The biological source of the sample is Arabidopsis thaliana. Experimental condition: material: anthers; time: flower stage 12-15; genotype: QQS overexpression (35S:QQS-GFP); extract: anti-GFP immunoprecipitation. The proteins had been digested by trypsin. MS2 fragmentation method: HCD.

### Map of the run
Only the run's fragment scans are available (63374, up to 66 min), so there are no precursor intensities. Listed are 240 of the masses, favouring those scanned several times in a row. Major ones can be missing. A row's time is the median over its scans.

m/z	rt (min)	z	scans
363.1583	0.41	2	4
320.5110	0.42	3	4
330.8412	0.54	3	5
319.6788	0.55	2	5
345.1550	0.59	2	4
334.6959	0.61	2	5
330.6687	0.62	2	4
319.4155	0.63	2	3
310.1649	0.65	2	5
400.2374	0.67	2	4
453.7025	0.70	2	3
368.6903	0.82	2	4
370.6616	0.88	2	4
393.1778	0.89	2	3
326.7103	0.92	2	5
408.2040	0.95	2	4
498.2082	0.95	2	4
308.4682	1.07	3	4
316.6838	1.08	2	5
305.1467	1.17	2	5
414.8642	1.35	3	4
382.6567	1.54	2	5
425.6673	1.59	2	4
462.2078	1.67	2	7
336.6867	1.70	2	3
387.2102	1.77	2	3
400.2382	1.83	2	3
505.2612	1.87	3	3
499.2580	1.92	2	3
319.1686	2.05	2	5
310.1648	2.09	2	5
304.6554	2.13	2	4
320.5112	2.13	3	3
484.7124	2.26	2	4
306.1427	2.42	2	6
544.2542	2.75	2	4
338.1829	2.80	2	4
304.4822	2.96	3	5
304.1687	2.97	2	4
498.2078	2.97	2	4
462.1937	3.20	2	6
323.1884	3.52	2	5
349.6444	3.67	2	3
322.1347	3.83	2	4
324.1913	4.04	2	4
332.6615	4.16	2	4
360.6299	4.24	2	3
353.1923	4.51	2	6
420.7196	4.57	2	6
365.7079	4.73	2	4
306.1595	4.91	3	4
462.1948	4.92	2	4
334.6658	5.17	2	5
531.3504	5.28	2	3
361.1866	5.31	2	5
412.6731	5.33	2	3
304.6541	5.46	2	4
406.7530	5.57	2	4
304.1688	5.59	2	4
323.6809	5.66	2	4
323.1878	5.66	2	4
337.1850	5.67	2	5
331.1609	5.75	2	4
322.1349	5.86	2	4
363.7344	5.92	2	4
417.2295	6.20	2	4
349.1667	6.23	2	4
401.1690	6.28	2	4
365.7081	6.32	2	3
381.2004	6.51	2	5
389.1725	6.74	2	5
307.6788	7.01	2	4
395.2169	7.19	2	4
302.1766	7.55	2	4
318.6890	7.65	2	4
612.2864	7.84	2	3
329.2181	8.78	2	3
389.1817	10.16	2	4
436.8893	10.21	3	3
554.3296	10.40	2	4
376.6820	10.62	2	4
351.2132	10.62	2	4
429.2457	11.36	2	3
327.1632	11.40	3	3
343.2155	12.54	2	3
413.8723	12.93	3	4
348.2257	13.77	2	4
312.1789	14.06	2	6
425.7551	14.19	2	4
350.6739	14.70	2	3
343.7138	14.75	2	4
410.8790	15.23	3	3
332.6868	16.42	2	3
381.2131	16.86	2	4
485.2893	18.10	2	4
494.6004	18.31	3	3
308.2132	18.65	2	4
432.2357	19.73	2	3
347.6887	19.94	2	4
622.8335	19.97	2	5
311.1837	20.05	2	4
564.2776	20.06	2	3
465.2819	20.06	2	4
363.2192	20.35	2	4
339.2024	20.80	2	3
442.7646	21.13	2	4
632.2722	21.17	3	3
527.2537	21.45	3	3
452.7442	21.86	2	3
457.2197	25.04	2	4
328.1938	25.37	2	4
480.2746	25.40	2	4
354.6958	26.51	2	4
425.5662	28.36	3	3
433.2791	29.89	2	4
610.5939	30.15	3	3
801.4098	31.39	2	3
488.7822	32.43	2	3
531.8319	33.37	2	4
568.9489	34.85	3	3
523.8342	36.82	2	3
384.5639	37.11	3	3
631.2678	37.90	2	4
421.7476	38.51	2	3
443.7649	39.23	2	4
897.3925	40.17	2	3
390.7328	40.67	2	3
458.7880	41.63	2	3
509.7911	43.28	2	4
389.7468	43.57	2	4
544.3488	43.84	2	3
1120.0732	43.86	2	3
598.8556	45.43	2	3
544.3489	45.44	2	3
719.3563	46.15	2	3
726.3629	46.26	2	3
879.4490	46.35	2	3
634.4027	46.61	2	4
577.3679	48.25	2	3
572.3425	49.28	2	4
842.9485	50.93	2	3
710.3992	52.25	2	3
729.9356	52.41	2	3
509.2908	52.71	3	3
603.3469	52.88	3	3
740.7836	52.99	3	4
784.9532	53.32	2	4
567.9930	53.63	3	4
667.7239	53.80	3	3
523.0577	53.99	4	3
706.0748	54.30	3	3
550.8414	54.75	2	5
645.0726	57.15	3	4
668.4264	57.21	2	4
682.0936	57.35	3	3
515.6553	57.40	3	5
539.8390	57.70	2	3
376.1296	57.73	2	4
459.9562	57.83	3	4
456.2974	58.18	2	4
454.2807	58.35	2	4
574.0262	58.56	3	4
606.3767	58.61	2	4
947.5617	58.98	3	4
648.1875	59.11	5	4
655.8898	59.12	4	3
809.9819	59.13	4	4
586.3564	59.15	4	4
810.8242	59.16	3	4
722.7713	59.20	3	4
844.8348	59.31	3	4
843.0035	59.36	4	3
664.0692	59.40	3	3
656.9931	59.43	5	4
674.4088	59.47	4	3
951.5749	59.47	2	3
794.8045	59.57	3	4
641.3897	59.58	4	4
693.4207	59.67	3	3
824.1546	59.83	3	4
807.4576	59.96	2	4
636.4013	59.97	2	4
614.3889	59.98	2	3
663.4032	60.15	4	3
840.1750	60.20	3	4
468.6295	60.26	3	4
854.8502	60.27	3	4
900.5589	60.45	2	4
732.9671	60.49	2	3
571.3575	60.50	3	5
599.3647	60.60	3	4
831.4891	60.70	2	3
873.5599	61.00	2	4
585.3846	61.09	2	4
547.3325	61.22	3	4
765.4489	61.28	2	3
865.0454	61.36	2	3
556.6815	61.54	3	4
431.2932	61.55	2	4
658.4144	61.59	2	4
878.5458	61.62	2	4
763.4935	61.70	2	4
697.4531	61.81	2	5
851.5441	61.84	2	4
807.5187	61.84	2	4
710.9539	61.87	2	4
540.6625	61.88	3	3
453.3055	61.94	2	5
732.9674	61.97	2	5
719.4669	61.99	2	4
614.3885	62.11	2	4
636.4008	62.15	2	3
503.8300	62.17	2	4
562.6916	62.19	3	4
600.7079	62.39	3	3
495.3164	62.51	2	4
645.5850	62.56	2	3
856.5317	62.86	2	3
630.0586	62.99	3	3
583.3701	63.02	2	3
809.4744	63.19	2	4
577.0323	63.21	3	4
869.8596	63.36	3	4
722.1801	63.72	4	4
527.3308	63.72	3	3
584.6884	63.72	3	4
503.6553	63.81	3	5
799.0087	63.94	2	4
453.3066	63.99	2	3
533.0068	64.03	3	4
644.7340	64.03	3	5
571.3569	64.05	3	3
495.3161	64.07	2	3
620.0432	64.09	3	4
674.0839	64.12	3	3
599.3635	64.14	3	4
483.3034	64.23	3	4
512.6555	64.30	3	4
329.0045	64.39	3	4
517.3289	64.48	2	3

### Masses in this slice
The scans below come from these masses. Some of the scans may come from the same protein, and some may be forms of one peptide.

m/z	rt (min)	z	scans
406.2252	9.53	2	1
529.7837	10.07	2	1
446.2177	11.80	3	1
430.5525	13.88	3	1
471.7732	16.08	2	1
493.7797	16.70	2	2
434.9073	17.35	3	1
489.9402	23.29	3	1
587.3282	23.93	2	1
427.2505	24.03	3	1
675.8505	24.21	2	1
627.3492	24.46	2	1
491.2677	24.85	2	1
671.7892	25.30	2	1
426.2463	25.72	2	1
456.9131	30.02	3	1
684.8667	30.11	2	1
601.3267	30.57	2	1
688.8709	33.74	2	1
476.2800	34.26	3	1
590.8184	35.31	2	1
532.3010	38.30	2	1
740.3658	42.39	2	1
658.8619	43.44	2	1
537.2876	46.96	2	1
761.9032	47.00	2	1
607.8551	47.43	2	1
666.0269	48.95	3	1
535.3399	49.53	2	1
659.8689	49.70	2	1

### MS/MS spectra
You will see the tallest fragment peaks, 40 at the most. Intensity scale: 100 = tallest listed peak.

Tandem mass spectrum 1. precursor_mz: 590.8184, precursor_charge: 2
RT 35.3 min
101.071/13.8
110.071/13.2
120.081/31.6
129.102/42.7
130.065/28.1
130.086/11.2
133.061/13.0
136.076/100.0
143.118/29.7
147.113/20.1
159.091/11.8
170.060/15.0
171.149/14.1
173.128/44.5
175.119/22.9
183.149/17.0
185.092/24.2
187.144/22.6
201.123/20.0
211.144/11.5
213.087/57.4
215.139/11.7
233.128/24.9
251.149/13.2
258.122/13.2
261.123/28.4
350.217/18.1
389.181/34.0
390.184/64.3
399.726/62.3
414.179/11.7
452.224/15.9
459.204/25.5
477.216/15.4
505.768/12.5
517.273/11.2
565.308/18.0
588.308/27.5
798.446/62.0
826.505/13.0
Candidates, best first:
1. GLPDPLAVNER - 0.99
Labelled peaks: 175.119 = y1, 517.273 = y4, 588.308 = y5, 798.446 = y7, 399.726 = y7^2+, 505.768 = y9^2+, 143.118 = a2

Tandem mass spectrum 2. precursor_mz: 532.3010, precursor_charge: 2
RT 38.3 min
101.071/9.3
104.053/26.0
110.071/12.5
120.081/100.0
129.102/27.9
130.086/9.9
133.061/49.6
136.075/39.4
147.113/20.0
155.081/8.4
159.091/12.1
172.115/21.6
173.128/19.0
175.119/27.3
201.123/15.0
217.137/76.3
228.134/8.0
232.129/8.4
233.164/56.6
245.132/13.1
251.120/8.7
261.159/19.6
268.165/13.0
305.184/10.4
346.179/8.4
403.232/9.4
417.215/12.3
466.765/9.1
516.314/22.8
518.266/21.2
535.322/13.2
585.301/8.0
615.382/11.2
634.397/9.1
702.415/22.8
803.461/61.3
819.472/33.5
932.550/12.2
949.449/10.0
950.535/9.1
Candidates, best first:
1. MLGQVGFLAK - 0.99
Labelled peaks: 147.113 = y1, 535.322 = y5, 268.165 = y5^2+, 634.397 = y6, 819.472 = y8, 932.550 = y9, 245.132 = b2, 129.102 = y1-H2O, 130.086 = y1-NH3, 201.123 = y2-NH3, 217.137 = a2, 101.071 = imm(Q), 104.053 = imm(M), 120.081 = imm(F)

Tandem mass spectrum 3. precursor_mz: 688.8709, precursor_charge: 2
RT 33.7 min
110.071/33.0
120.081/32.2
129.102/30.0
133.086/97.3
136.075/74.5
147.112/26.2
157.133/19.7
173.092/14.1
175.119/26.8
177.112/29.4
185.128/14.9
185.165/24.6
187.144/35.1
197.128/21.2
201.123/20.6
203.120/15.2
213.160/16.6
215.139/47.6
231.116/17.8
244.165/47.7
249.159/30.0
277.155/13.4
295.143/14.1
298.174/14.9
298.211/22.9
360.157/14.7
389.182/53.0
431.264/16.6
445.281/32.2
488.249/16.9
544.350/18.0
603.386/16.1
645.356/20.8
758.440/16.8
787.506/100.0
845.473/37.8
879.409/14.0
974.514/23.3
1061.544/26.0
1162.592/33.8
Candidates, best first:
1. LTTSESIEVLER - 0.99
Labelled peaks: 175.119 = y1, 645.356 = y5, 758.440 = y6, 845.473 = y7, 974.514 = y8, 1061.544 = y9, 1162.592 = y10, 215.139 = b2, 197.128 = b2-H2O, 298.174 = b3-H2O, 187.144 = a2

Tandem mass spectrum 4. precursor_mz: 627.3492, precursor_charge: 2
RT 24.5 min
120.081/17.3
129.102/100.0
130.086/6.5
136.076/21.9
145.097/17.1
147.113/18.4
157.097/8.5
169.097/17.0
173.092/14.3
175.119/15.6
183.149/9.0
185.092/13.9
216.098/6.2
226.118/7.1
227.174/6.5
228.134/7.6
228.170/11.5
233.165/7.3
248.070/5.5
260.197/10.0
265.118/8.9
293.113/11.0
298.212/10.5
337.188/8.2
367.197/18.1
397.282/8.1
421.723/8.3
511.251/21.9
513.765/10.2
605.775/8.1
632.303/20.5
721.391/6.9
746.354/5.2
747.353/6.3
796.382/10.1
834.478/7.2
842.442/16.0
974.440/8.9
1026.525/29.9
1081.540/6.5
Candidates, best first:
1. VKPSPLPDSWK - 0.40
2. VKPSPIPDSWK - 0.40
Labelled peaks (top candidate): 147.113 = y1, 632.303 = y5, 842.442 = y7, 421.723 = y7^2+, 1026.525 = y9, 513.765 = y9^2+, 228.170 = b2, 834.478 = b8, 129.102 = y1-H2O, 130.086 = y1-NH3

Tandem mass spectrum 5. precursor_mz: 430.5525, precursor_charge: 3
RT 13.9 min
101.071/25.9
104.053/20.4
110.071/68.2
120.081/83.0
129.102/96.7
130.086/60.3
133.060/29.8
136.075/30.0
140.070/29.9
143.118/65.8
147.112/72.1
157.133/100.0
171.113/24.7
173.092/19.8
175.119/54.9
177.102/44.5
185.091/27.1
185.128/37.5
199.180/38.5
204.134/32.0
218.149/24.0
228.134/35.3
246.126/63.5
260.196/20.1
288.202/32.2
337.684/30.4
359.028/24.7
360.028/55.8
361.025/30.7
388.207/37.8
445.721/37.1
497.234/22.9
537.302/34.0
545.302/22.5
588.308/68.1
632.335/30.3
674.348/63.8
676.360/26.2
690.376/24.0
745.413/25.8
Candidates, best first:
1. QTAVDTHFATAK - 0.99
Labelled peaks: 147.112 = y1, 218.149 = y2, 537.302 = y5, 337.684 = y6^2+, 388.207 = y7^2+, 445.721 = y8^2+, 129.102 = y1-H2O, 130.086 = y1-NH3, 497.234 = b5-H2O, 101.071 = a1, 110.071 = imm(H), 120.081 = imm(F)

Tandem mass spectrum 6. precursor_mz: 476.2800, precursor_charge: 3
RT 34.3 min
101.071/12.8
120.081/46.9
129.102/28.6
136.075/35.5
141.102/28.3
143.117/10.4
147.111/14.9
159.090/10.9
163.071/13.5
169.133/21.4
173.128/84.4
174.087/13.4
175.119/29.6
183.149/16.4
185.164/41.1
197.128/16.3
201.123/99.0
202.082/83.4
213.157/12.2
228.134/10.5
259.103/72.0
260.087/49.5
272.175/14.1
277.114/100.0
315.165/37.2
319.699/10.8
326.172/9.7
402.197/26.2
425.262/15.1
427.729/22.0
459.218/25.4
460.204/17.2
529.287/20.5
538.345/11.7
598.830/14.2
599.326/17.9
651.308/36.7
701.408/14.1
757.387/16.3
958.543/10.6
Candidates, best first:
1. LVQQSGLYLHLR - 0.90
Labelled peaks: 175.119 = y1, 425.262 = y3, 538.345 = y4, 701.408 = y5, 958.543 = y8, 213.157 = b2, 598.830 = y10-H2O^2+, 599.326 = y10-NH3^2+, 185.164 = a2, 101.071 = imm(Q), 136.075 = imm(Y)

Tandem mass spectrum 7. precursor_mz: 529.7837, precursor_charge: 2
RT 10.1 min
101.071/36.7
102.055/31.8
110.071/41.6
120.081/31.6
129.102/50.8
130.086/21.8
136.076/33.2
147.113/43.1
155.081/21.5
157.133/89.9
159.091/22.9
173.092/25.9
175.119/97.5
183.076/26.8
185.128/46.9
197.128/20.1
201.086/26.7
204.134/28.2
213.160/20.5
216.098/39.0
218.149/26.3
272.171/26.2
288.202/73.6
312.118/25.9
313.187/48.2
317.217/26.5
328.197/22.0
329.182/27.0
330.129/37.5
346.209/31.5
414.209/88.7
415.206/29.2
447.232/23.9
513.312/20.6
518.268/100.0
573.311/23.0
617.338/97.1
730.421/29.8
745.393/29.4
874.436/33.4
Candidates, best first:
1. AIETAVNQGR - 0.70
Labelled peaks: 175.119 = y1, 573.311 = y5, 745.393 = y7, 874.436 = y8, 185.128 = b2, 157.133 = a2, 101.071 = imm(Q), 102.055 = imm(E)

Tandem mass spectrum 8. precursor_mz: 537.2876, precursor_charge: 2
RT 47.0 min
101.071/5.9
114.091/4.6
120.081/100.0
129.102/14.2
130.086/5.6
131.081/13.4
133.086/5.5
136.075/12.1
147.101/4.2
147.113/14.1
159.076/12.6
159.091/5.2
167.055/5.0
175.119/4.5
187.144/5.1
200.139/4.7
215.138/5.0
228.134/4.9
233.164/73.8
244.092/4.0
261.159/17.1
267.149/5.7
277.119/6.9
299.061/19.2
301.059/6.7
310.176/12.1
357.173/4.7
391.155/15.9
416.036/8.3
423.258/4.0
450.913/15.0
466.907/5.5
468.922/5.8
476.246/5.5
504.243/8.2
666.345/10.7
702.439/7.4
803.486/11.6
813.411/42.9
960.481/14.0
Candidates, best first:
1. LFFENLYK - 0.99
Labelled peaks: 147.113 = y1, 310.176 = y2, 423.258 = y3, 666.345 = y5, 813.411 = y6, 960.481 = y7, 261.159 = b2, 129.102 = y1-H2O, 130.086 = y1-NH3, 233.164 = a2, 200.139 = int NL-CO, 228.134 = int NL, 244.092 = int EN, 277.119 = int FE, 357.173 = int ENL, 504.243 = int FENL, 120.081 = imm(F), 136.075 = imm(Y)

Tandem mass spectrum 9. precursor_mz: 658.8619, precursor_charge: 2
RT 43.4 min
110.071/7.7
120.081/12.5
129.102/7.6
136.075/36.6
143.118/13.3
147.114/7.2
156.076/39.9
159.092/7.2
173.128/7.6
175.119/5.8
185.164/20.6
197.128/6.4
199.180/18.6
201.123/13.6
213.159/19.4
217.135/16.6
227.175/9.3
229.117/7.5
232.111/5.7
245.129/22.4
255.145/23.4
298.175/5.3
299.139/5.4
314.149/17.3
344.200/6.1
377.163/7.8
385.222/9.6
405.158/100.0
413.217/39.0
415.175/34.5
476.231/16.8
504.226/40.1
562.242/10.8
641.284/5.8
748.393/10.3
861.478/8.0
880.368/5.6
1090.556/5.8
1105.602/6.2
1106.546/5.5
Candidates, best first: not identified

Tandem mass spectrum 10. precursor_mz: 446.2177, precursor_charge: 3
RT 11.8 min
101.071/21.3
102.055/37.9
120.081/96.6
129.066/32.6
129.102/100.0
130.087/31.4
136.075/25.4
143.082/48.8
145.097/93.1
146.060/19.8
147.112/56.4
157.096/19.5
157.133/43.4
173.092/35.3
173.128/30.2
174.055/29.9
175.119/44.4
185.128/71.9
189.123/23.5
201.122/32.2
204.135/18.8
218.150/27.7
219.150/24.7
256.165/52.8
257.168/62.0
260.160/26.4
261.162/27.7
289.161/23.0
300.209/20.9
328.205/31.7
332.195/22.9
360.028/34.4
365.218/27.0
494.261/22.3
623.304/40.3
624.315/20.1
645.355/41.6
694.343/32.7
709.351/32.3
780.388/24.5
Candidates, best first:
1. AKDEQAAEEFAK - 0.99
Labelled peaks: 147.112 = y1, 218.150 = y2, 365.218 = y3, 494.261 = y4, 623.304 = y5, 694.343 = y6, 129.102 = y1-H2O, 130.087 = y1-NH3, 201.122 = y2-NH3, 101.071 = imm(Q), 102.055 = imm(E), 120.081 = imm(F)

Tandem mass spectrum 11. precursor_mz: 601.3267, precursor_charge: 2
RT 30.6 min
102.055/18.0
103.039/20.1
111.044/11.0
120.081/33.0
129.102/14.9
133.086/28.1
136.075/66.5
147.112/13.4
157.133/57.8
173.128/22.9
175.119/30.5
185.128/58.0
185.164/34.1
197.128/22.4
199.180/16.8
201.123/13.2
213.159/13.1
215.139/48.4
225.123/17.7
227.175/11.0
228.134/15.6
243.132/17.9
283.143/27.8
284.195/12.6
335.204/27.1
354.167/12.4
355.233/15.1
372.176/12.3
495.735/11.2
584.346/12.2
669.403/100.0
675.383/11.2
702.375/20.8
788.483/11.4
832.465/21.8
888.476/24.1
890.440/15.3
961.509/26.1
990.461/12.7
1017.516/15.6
Candidates, best first:
1. ALESVDEALVR - 0.90
Labelled peaks: 175.119 = y1, 702.375 = y6, 888.476 = y8, 1017.516 = y9, 185.128 = b2, 157.133 = a2, 284.195 = int ALV, 102.055 = imm(E)

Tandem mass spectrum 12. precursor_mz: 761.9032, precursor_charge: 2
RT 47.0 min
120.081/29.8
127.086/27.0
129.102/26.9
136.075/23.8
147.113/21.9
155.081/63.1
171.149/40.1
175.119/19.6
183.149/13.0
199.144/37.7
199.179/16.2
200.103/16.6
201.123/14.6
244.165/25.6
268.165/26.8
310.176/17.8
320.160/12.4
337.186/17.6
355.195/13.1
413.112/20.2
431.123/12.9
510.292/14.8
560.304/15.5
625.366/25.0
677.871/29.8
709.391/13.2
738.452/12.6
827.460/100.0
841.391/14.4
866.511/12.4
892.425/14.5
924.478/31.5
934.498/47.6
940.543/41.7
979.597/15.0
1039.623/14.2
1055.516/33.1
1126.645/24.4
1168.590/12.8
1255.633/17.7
Candidates, best first:
1. GPLSLMSQAQSIYK - 0.99
Labelled peaks: 147.113 = y1, 310.176 = y2, 510.292 = y4, 709.391 = y6, 924.478 = y8, 1055.516 = y9, 1255.633 = y11, 155.081 = b2, 268.165 = b3, 355.195 = b4, 129.102 = y1-H2O, 337.186 = b4-H2O, 127.086 = a2, 136.075 = imm(Y)
Probably mixed in: VVAQSVLPGILQGDK, 2+, precursor 762.44. Ions: 199.144 = b2, 560.304 = y5, 827.460 = y8, 940.543 = y9, 1126.645 = y11

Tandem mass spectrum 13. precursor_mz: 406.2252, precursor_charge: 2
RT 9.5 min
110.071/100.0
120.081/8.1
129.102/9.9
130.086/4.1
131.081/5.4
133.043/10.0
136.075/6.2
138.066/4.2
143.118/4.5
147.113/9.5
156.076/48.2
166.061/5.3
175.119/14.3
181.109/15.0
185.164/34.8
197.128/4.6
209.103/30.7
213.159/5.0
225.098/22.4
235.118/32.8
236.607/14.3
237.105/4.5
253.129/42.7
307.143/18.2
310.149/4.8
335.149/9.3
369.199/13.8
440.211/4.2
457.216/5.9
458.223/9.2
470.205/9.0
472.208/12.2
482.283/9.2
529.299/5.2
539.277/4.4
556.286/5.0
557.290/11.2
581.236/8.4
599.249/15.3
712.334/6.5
Candidates, best first:
1. ESLLGHR - 0.90
Labelled peaks: 175.119 = y1, 369.199 = y3, 482.283 = y4, 110.071 = imm(H)

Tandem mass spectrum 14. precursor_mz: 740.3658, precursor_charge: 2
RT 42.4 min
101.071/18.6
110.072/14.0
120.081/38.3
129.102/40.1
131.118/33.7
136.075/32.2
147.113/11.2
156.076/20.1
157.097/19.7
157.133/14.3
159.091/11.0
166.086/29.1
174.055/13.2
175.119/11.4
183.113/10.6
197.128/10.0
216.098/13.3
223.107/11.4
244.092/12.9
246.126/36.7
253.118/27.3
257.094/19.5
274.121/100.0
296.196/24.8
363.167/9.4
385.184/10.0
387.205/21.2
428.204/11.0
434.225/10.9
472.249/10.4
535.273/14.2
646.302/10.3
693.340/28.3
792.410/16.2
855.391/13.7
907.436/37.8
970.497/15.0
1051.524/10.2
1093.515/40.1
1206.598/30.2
Candidates, best first:
1. IC[+57.0215]LWDVSATATDK - 0.90
Labelled peaks: 147.113 = y1, 434.225 = y4, 535.273 = y5, 693.340 = y7, 792.410 = y8, 907.436 = y9, 1093.515 = y10, 1206.598 = y11, 274.121 = b2, 387.205 = b3, 129.102 = y1-H2O, 246.126 = a2, 159.091 = imm(W)

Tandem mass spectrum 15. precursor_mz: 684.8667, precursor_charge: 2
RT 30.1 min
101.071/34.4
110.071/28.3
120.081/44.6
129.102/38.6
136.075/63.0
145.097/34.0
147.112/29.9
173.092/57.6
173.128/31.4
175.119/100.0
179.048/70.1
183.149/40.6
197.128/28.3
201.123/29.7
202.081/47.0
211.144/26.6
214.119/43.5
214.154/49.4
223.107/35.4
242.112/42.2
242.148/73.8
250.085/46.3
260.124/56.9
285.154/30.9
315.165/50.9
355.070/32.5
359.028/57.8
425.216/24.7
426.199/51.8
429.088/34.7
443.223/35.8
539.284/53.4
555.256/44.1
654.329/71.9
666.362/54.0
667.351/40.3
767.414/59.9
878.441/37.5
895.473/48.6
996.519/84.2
Candidates, best first:
1. TASLTQLVENHR - 0.99
Labelled peaks: 175.119 = y1, 654.329 = y5, 767.414 = y6, 895.473 = y7, 996.519 = y8, 173.092 = b2, 260.124 = b3, 878.441 = y7-NH3, 242.112 = b3-H2O, 145.097 = a2, 101.071 = imm(Q), 110.071 = imm(H)

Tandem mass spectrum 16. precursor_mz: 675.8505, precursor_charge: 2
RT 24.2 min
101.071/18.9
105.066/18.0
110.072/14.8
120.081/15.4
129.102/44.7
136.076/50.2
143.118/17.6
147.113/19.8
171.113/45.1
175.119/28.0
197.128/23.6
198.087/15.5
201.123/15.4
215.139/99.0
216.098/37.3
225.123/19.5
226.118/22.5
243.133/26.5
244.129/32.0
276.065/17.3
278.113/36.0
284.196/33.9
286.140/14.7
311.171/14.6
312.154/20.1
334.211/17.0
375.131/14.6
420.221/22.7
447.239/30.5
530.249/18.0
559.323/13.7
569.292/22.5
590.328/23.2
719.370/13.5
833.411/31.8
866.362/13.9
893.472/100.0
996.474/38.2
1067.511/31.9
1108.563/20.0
Candidates, best first:
1. VALAYNEAVSTGR - 0.90
Labelled peaks: 175.119 = y1, 420.221 = y4, 590.328 = y6, 719.370 = y7, 833.411 = y8, 996.474 = y9, 1067.511 = y10, 171.113 = b2, 284.196 = b3, 143.118 = a2, 136.076 = imm(Y)

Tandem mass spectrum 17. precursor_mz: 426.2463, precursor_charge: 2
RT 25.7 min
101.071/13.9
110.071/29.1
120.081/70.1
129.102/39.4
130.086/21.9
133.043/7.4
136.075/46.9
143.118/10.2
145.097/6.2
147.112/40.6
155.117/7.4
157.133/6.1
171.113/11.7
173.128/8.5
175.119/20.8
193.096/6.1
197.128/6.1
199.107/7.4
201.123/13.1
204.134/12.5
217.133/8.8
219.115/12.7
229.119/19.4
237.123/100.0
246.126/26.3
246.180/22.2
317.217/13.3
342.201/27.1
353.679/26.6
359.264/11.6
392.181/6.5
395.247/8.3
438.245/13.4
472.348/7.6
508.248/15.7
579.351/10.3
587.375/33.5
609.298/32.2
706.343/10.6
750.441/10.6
Candidates, best first:
1. TYDILVK - 0.99
Labelled peaks: 147.112 = y1, 246.180 = y2, 359.264 = y3, 472.348 = y4, 587.375 = y5, 750.441 = y6, 129.102 = y1-H2O, 130.086 = y1-NH3, 237.123 = a2, 342.201 = int DIL, 392.181 = int YDI, 136.075 = imm(Y)

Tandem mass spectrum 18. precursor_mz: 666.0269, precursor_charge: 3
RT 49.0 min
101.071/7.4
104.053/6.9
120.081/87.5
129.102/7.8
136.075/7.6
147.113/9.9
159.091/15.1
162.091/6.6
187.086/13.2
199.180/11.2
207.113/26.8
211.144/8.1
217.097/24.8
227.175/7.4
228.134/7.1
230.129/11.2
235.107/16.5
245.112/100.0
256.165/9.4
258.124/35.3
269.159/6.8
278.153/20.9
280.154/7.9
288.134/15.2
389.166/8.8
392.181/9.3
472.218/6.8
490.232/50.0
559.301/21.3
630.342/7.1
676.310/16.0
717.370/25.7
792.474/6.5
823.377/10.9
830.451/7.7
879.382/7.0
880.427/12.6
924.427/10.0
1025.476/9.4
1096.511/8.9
Candidates, best first:
1. AAILNNPSSLNALSAPMVGR - 0.90
Labelled peaks: 559.301 = y5, 280.154 = y5^2+, 630.342 = y6, 717.370 = y7, 830.451 = y8, 256.165 = b3, 104.053 = imm(M)
Probably mixed in: FSATTFWPDMK, 2+, precursor 665.81. Ions: 147.113 = y1, 235.107 = b2, 278.153 = y2, 490.232 = y4, 676.310 = y5, 823.377 = y6, 924.427 = y7, 1025.476 = y8, 1096.511 = y9

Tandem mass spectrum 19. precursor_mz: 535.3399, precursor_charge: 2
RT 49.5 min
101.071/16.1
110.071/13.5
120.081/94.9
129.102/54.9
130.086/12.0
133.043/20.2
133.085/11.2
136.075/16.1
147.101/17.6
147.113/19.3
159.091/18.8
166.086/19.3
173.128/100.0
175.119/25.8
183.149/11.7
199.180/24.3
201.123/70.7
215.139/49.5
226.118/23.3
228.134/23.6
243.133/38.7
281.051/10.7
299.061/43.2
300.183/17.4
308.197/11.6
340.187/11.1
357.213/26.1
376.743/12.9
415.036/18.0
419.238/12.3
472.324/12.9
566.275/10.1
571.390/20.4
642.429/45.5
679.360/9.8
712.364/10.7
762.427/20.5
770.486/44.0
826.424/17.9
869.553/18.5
Candidates, best first:
1. SLVQAVALLR - 0.99
Labelled peaks: 175.119 = y1, 472.324 = y4, 571.390 = y5, 642.429 = y6, 770.486 = y7, 869.553 = y8, 201.123 = b2, 173.128 = a2, 101.071 = imm(Q)

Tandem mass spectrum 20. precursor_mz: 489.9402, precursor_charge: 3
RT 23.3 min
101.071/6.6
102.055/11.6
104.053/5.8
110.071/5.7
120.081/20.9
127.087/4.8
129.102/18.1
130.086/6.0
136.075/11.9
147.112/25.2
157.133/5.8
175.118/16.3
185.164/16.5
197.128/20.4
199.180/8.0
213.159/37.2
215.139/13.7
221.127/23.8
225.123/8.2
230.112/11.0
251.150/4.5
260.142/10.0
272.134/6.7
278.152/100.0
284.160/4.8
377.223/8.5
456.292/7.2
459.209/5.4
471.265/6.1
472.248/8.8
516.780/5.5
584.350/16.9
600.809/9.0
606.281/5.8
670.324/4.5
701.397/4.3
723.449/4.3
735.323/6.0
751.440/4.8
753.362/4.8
Candidates, best first:
1. IHQYQTIQAIPR - 0.85
Labelled peaks: 175.118 = y1, 456.292 = y4, 584.350 = y5, 251.150 = b2, 670.324 = b5, 753.362 = b6-H2O, 101.071 = imm(Q), 110.071 = imm(H), 136.075 = imm(Y)

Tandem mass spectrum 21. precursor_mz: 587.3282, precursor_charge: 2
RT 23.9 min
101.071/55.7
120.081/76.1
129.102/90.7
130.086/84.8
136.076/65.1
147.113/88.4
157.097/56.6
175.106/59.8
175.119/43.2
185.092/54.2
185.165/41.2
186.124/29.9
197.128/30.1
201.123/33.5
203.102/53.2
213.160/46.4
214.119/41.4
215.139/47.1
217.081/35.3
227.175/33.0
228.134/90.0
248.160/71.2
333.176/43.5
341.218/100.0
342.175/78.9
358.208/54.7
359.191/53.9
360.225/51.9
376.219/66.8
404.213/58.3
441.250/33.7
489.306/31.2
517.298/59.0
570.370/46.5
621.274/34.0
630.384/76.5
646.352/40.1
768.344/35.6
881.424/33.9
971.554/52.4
Candidates, best first:
1. TTNNLLLAGEK - 0.99
Labelled peaks: 147.113 = y1, 333.176 = y3, 404.213 = y4, 517.298 = y5, 630.384 = y6, 971.554 = y9, 203.102 = b2, 129.102 = y1-H2O, 130.086 = y1-NH3, 185.092 = b2-H2O, 175.106 = a2, 341.218 = int NLL, 342.175 = int NNL

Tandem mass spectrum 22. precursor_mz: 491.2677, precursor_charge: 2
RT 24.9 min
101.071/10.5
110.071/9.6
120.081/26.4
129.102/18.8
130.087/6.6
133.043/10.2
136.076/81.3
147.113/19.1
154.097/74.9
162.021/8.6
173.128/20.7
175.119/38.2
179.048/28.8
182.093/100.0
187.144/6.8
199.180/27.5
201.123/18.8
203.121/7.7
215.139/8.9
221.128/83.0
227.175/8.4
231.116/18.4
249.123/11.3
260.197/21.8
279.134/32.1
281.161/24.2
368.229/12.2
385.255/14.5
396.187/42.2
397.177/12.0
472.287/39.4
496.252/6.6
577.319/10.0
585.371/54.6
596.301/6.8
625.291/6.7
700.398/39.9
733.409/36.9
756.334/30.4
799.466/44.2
Candidates, best first:
1. TFGVSTLEK - 0.60
Labelled peaks: 147.113 = y1, 577.319 = y5, 733.409 = y7, 249.123 = b2, 129.102 = y1-H2O, 130.087 = y1-NH3, 231.116 = b2-H2O, 221.128 = a2, 120.081 = imm(F)

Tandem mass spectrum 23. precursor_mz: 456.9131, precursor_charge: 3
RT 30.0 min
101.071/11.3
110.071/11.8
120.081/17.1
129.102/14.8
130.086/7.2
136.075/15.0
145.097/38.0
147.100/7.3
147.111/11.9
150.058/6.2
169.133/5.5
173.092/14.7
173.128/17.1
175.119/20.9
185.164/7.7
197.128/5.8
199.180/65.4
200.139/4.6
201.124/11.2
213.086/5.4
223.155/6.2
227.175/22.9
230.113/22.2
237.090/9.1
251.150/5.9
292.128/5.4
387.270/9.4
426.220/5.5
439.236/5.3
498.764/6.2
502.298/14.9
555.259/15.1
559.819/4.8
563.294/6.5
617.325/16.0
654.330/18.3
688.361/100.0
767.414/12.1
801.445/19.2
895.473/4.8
The same neutral mass as scan 15, in a different charge state and at about the same time. The peaks in common include scan 15's b2, y1, y5, y6 and y7.
Candidates, best first:
1. TASLTQLVENHR - 0.99
Labelled peaks: 175.119 = y1, 426.220 = y3, 555.259 = y4, 654.330 = y5, 767.414 = y6, 895.473 = y7, 498.764 = y8^2+, 173.092 = b2, 439.236 = y7-H2O^2+, 145.097 = a2, 101.071 = imm(Q), 110.071 = imm(H)

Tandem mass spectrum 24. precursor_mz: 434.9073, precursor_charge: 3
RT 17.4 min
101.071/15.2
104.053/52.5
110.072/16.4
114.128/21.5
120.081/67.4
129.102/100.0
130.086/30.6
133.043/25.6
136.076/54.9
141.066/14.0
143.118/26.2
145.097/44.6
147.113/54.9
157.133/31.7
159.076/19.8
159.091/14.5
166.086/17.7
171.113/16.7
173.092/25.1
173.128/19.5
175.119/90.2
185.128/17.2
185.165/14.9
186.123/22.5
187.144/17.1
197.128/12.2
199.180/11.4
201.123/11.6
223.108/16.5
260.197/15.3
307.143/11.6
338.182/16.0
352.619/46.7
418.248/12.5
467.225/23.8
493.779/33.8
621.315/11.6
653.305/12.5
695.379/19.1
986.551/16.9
Candidates, best first:
1. MGKPGQTEITLK - 0.90
Labelled peaks: 147.113 = y1, 260.197 = y2, 986.551 = y9, 493.779 = y9^2+, 129.102 = y1-H2O, 130.086 = y1-NH3, 101.071 = imm(Q), 104.053 = imm(M)

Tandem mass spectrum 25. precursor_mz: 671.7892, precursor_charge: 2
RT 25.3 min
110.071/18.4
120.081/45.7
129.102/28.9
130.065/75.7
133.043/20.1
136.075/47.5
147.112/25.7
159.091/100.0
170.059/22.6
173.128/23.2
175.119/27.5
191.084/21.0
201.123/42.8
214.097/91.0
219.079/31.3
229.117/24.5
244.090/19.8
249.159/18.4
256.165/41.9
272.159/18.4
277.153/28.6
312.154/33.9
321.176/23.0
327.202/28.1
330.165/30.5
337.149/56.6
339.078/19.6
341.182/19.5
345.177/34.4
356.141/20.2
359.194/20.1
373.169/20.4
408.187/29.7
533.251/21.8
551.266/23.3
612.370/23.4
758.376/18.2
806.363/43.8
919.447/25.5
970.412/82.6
Candidates, best first:
1. WWSNSMTESSK - 0.90
Labelled peaks: 147.112 = y1, 321.176 = y3, 551.266 = y5, 970.412 = y9, 373.169 = b2, 129.102 = y1-H2O, 533.251 = y5-H2O, 159.091 = imm(W)

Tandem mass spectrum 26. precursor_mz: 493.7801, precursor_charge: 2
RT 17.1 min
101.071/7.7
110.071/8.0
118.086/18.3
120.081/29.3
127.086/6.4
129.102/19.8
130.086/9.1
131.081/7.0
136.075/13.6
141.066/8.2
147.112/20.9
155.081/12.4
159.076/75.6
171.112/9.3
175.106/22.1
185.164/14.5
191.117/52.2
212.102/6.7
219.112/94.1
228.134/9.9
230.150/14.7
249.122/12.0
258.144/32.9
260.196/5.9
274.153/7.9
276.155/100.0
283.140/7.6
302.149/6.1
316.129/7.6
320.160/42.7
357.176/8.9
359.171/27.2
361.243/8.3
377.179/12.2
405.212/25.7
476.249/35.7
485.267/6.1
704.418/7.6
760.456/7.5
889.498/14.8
Candidates, best first:
1. PGQTEITLK - 0.90
Labelled peaks: 147.112 = y1, 260.196 = y2, 361.243 = y3, 704.418 = y6, 889.498 = y8, 155.081 = b2, 283.140 = b3, 129.102 = y1-H2O, 130.086 = y1-NH3, 127.086 = a2, 485.267 = p-NH3^2+, 101.071 = imm(Q)

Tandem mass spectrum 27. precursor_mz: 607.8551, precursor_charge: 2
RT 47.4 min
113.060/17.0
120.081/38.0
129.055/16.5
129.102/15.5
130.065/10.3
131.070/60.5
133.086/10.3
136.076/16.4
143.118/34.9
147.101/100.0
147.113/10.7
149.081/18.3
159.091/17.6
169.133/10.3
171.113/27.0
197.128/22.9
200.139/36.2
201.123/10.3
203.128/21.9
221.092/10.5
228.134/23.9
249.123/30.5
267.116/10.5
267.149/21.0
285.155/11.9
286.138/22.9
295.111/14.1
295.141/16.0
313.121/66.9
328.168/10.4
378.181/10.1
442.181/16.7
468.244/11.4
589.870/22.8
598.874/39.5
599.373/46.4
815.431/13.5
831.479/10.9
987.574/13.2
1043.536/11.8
Candidates, best first:
1. NLGVLIEETVK - 0.90
Labelled peaks: 147.113 = y1, 831.479 = y7, 987.574 = y9, 228.134 = b2, 285.155 = b3, 129.102 = y1-H2O, 200.139 = a2
Probably mixed in: VADLSFLSAYK, 2+, precursor 607.33. Ions: 171.113 = b2, 286.138 = b3, 468.244 = y4, 815.431 = y7, 1043.536 = y9

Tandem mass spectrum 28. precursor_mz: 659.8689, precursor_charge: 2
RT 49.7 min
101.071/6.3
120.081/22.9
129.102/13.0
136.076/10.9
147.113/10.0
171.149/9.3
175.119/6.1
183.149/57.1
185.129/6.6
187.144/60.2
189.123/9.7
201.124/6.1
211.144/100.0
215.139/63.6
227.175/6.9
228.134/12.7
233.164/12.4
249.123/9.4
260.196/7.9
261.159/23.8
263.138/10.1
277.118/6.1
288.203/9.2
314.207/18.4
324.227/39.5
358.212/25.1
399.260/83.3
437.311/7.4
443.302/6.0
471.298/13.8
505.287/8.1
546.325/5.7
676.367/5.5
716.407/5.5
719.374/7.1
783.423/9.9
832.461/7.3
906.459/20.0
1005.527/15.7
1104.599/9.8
Candidates, best first:
1. TLVVTEMVADIK - 0.99
Labelled peaks: 147.113 = y1, 260.196 = y2, 676.367 = y6, 906.459 = y8, 1005.527 = y9, 1104.599 = y10, 215.139 = b2, 314.207 = b3, 129.102 = y1-H2O, 187.144 = a2

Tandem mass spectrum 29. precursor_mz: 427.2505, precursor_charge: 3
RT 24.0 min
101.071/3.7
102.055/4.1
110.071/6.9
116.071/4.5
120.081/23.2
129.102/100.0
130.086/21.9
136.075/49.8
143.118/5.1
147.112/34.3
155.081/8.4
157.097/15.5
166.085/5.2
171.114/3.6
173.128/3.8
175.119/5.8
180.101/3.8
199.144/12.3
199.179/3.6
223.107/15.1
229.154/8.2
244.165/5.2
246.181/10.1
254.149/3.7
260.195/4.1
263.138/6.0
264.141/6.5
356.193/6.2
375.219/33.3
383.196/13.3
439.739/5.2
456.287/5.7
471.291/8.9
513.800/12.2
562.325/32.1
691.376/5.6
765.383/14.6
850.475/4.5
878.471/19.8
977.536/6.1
Candidates, best first:
1. GVPDRPEVALVK - 0.99
Labelled peaks: 147.112 = y1, 246.181 = y2, 456.287 = y8^2+, 513.800 = y9^2+, 562.325 = y10^2+, 375.219 = y10^3+, 157.097 = b2, 254.149 = b3, 130.086 = y1-NH3, 229.154 = y2-NH3, 129.102 = a2, 143.118 = int VA-CO, 171.114 = int VA, 102.055 = imm(E)

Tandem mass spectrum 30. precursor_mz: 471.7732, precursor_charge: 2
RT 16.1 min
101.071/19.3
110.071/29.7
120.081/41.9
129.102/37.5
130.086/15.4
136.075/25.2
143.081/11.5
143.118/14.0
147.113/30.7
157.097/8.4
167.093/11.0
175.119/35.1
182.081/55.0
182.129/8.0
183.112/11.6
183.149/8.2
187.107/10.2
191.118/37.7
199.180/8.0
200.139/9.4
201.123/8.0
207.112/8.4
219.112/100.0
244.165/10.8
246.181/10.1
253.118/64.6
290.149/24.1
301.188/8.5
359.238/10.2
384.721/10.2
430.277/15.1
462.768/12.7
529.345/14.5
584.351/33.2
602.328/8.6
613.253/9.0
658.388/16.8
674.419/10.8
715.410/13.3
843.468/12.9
Candidates, best first:
1. VGQEVAALR - 0.99
Labelled peaks: 175.119 = y1, 359.238 = y3, 430.277 = y4, 529.345 = y5, 658.388 = y6, 843.468 = y8, 157.097 = b2, 384.721 = y7-H2O^2+, 129.102 = a2, 462.768 = p-H2O^2+, 101.071 = imm(Q)

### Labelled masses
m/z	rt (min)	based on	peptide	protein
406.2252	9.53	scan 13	ESLLGHR	TSA1
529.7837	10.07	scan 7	AIETAVNQGR (uncertain)	TIC110, if the peptide is right
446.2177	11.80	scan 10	AKDEQAAEEFAK	TSA1
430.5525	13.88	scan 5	QTAVDTHFATAK	TSA1
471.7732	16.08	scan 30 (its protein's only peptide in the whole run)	VGQEVAALR	hypothetical protein (A0A178UXY1) (rests on one peptide)
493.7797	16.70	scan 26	PGQTEITLK	TIC110
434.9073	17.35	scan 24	MGKPGQTEITLK	TIC110
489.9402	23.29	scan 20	IHQYQTIQAIPR	MUD21.12
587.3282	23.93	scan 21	TTNNLLLAGEK	AK1
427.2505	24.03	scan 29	GVPDRPEVALVK	At4g08350
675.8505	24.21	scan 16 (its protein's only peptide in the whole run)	VALAYNEAVSTGR	APC1 (rests on one peptide)
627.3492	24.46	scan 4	VKPSPLPDSWK (I or L uncertain)	AHA11 (or a close relative)
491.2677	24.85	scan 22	TFGVSTLEK (uncertain)	AHA11, if the peptide is right
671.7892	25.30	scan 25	WWSNSMTESSK	Signal recognition particle subunit SRP72 (Q9FXD4)
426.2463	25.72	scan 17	TYDILVK	FMT
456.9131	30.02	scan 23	TASLTQLVENHR	TSA1
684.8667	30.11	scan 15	TASLTQLVENHR	TSA1
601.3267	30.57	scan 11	ALESVDEALVR	AT3G11560 protein (Q8H0W4)
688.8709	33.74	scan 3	LTTSESIEVLER	AT3G11560 protein (Q8H0W4)
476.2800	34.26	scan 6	LVQQSGLYLHLR	BGAL1
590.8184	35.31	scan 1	GLPDPLAVNER	At4g08350
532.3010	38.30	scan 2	MLGQVGFLAK	AK1
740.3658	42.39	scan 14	IC[+57.0215]LWDVSATATDK	MSI3
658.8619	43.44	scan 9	unlabelled	-
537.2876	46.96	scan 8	LFFENLYK	At4g31810
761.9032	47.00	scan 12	GPLSLMSQAQSIYK	MOJ9.20
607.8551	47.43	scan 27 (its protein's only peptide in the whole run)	NLGVLIEETVK	At5g28040 (rests on one peptide)
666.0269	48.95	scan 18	AAILNNPSSLNALSAPMVGR	At4g31810
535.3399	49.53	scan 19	SLVQAVALLR	TIC110
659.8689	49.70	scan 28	TLVVTEMVADIK	TIC110

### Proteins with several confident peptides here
- Scans 1 and 29: 2 peptides of Putative transcription elongation factor SPT5 homolog 1 (At4g08350, Q9STN3). These scans cover residues 462-472 and 569-580 of its 1041 residues.
- Scans 2 and 21: 2 peptides of Aspartokinase 1, chloroplastic (AK1, Q9LYU8). These scans cover residues 128-138 and 410-419 of its 569 residues.
- Scans 3 and 11: 2 peptides of AT3G11560 protein (At3g11560, Q8H0W4). These scans cover residues 369-380 and 546-556 of its 872 residues.
- Scans 5, 10, 13, 15 and 23: 4 peptides of TSK-associating protein 1 (TSA1, F4ICX9). These scans cover residues 533-544, 548-554, 658-669 and 731-742 of its 759 residues.
- Scans 8 and 18: 2 peptides of Small ribosomal subunit protein mS47 (At4g31810, Q8RXN4). These scans cover residues 53-72 and 121-128 of its 409 residues.
- Scans 19, 24, 26 and 28: 4 peptides of Protein TIC110, chloroplastic (TIC110, Q8LPR9). These scans cover residues 643-654, 698-709 and 918-927 of its 1016 residues. Scan 7 may belong here too.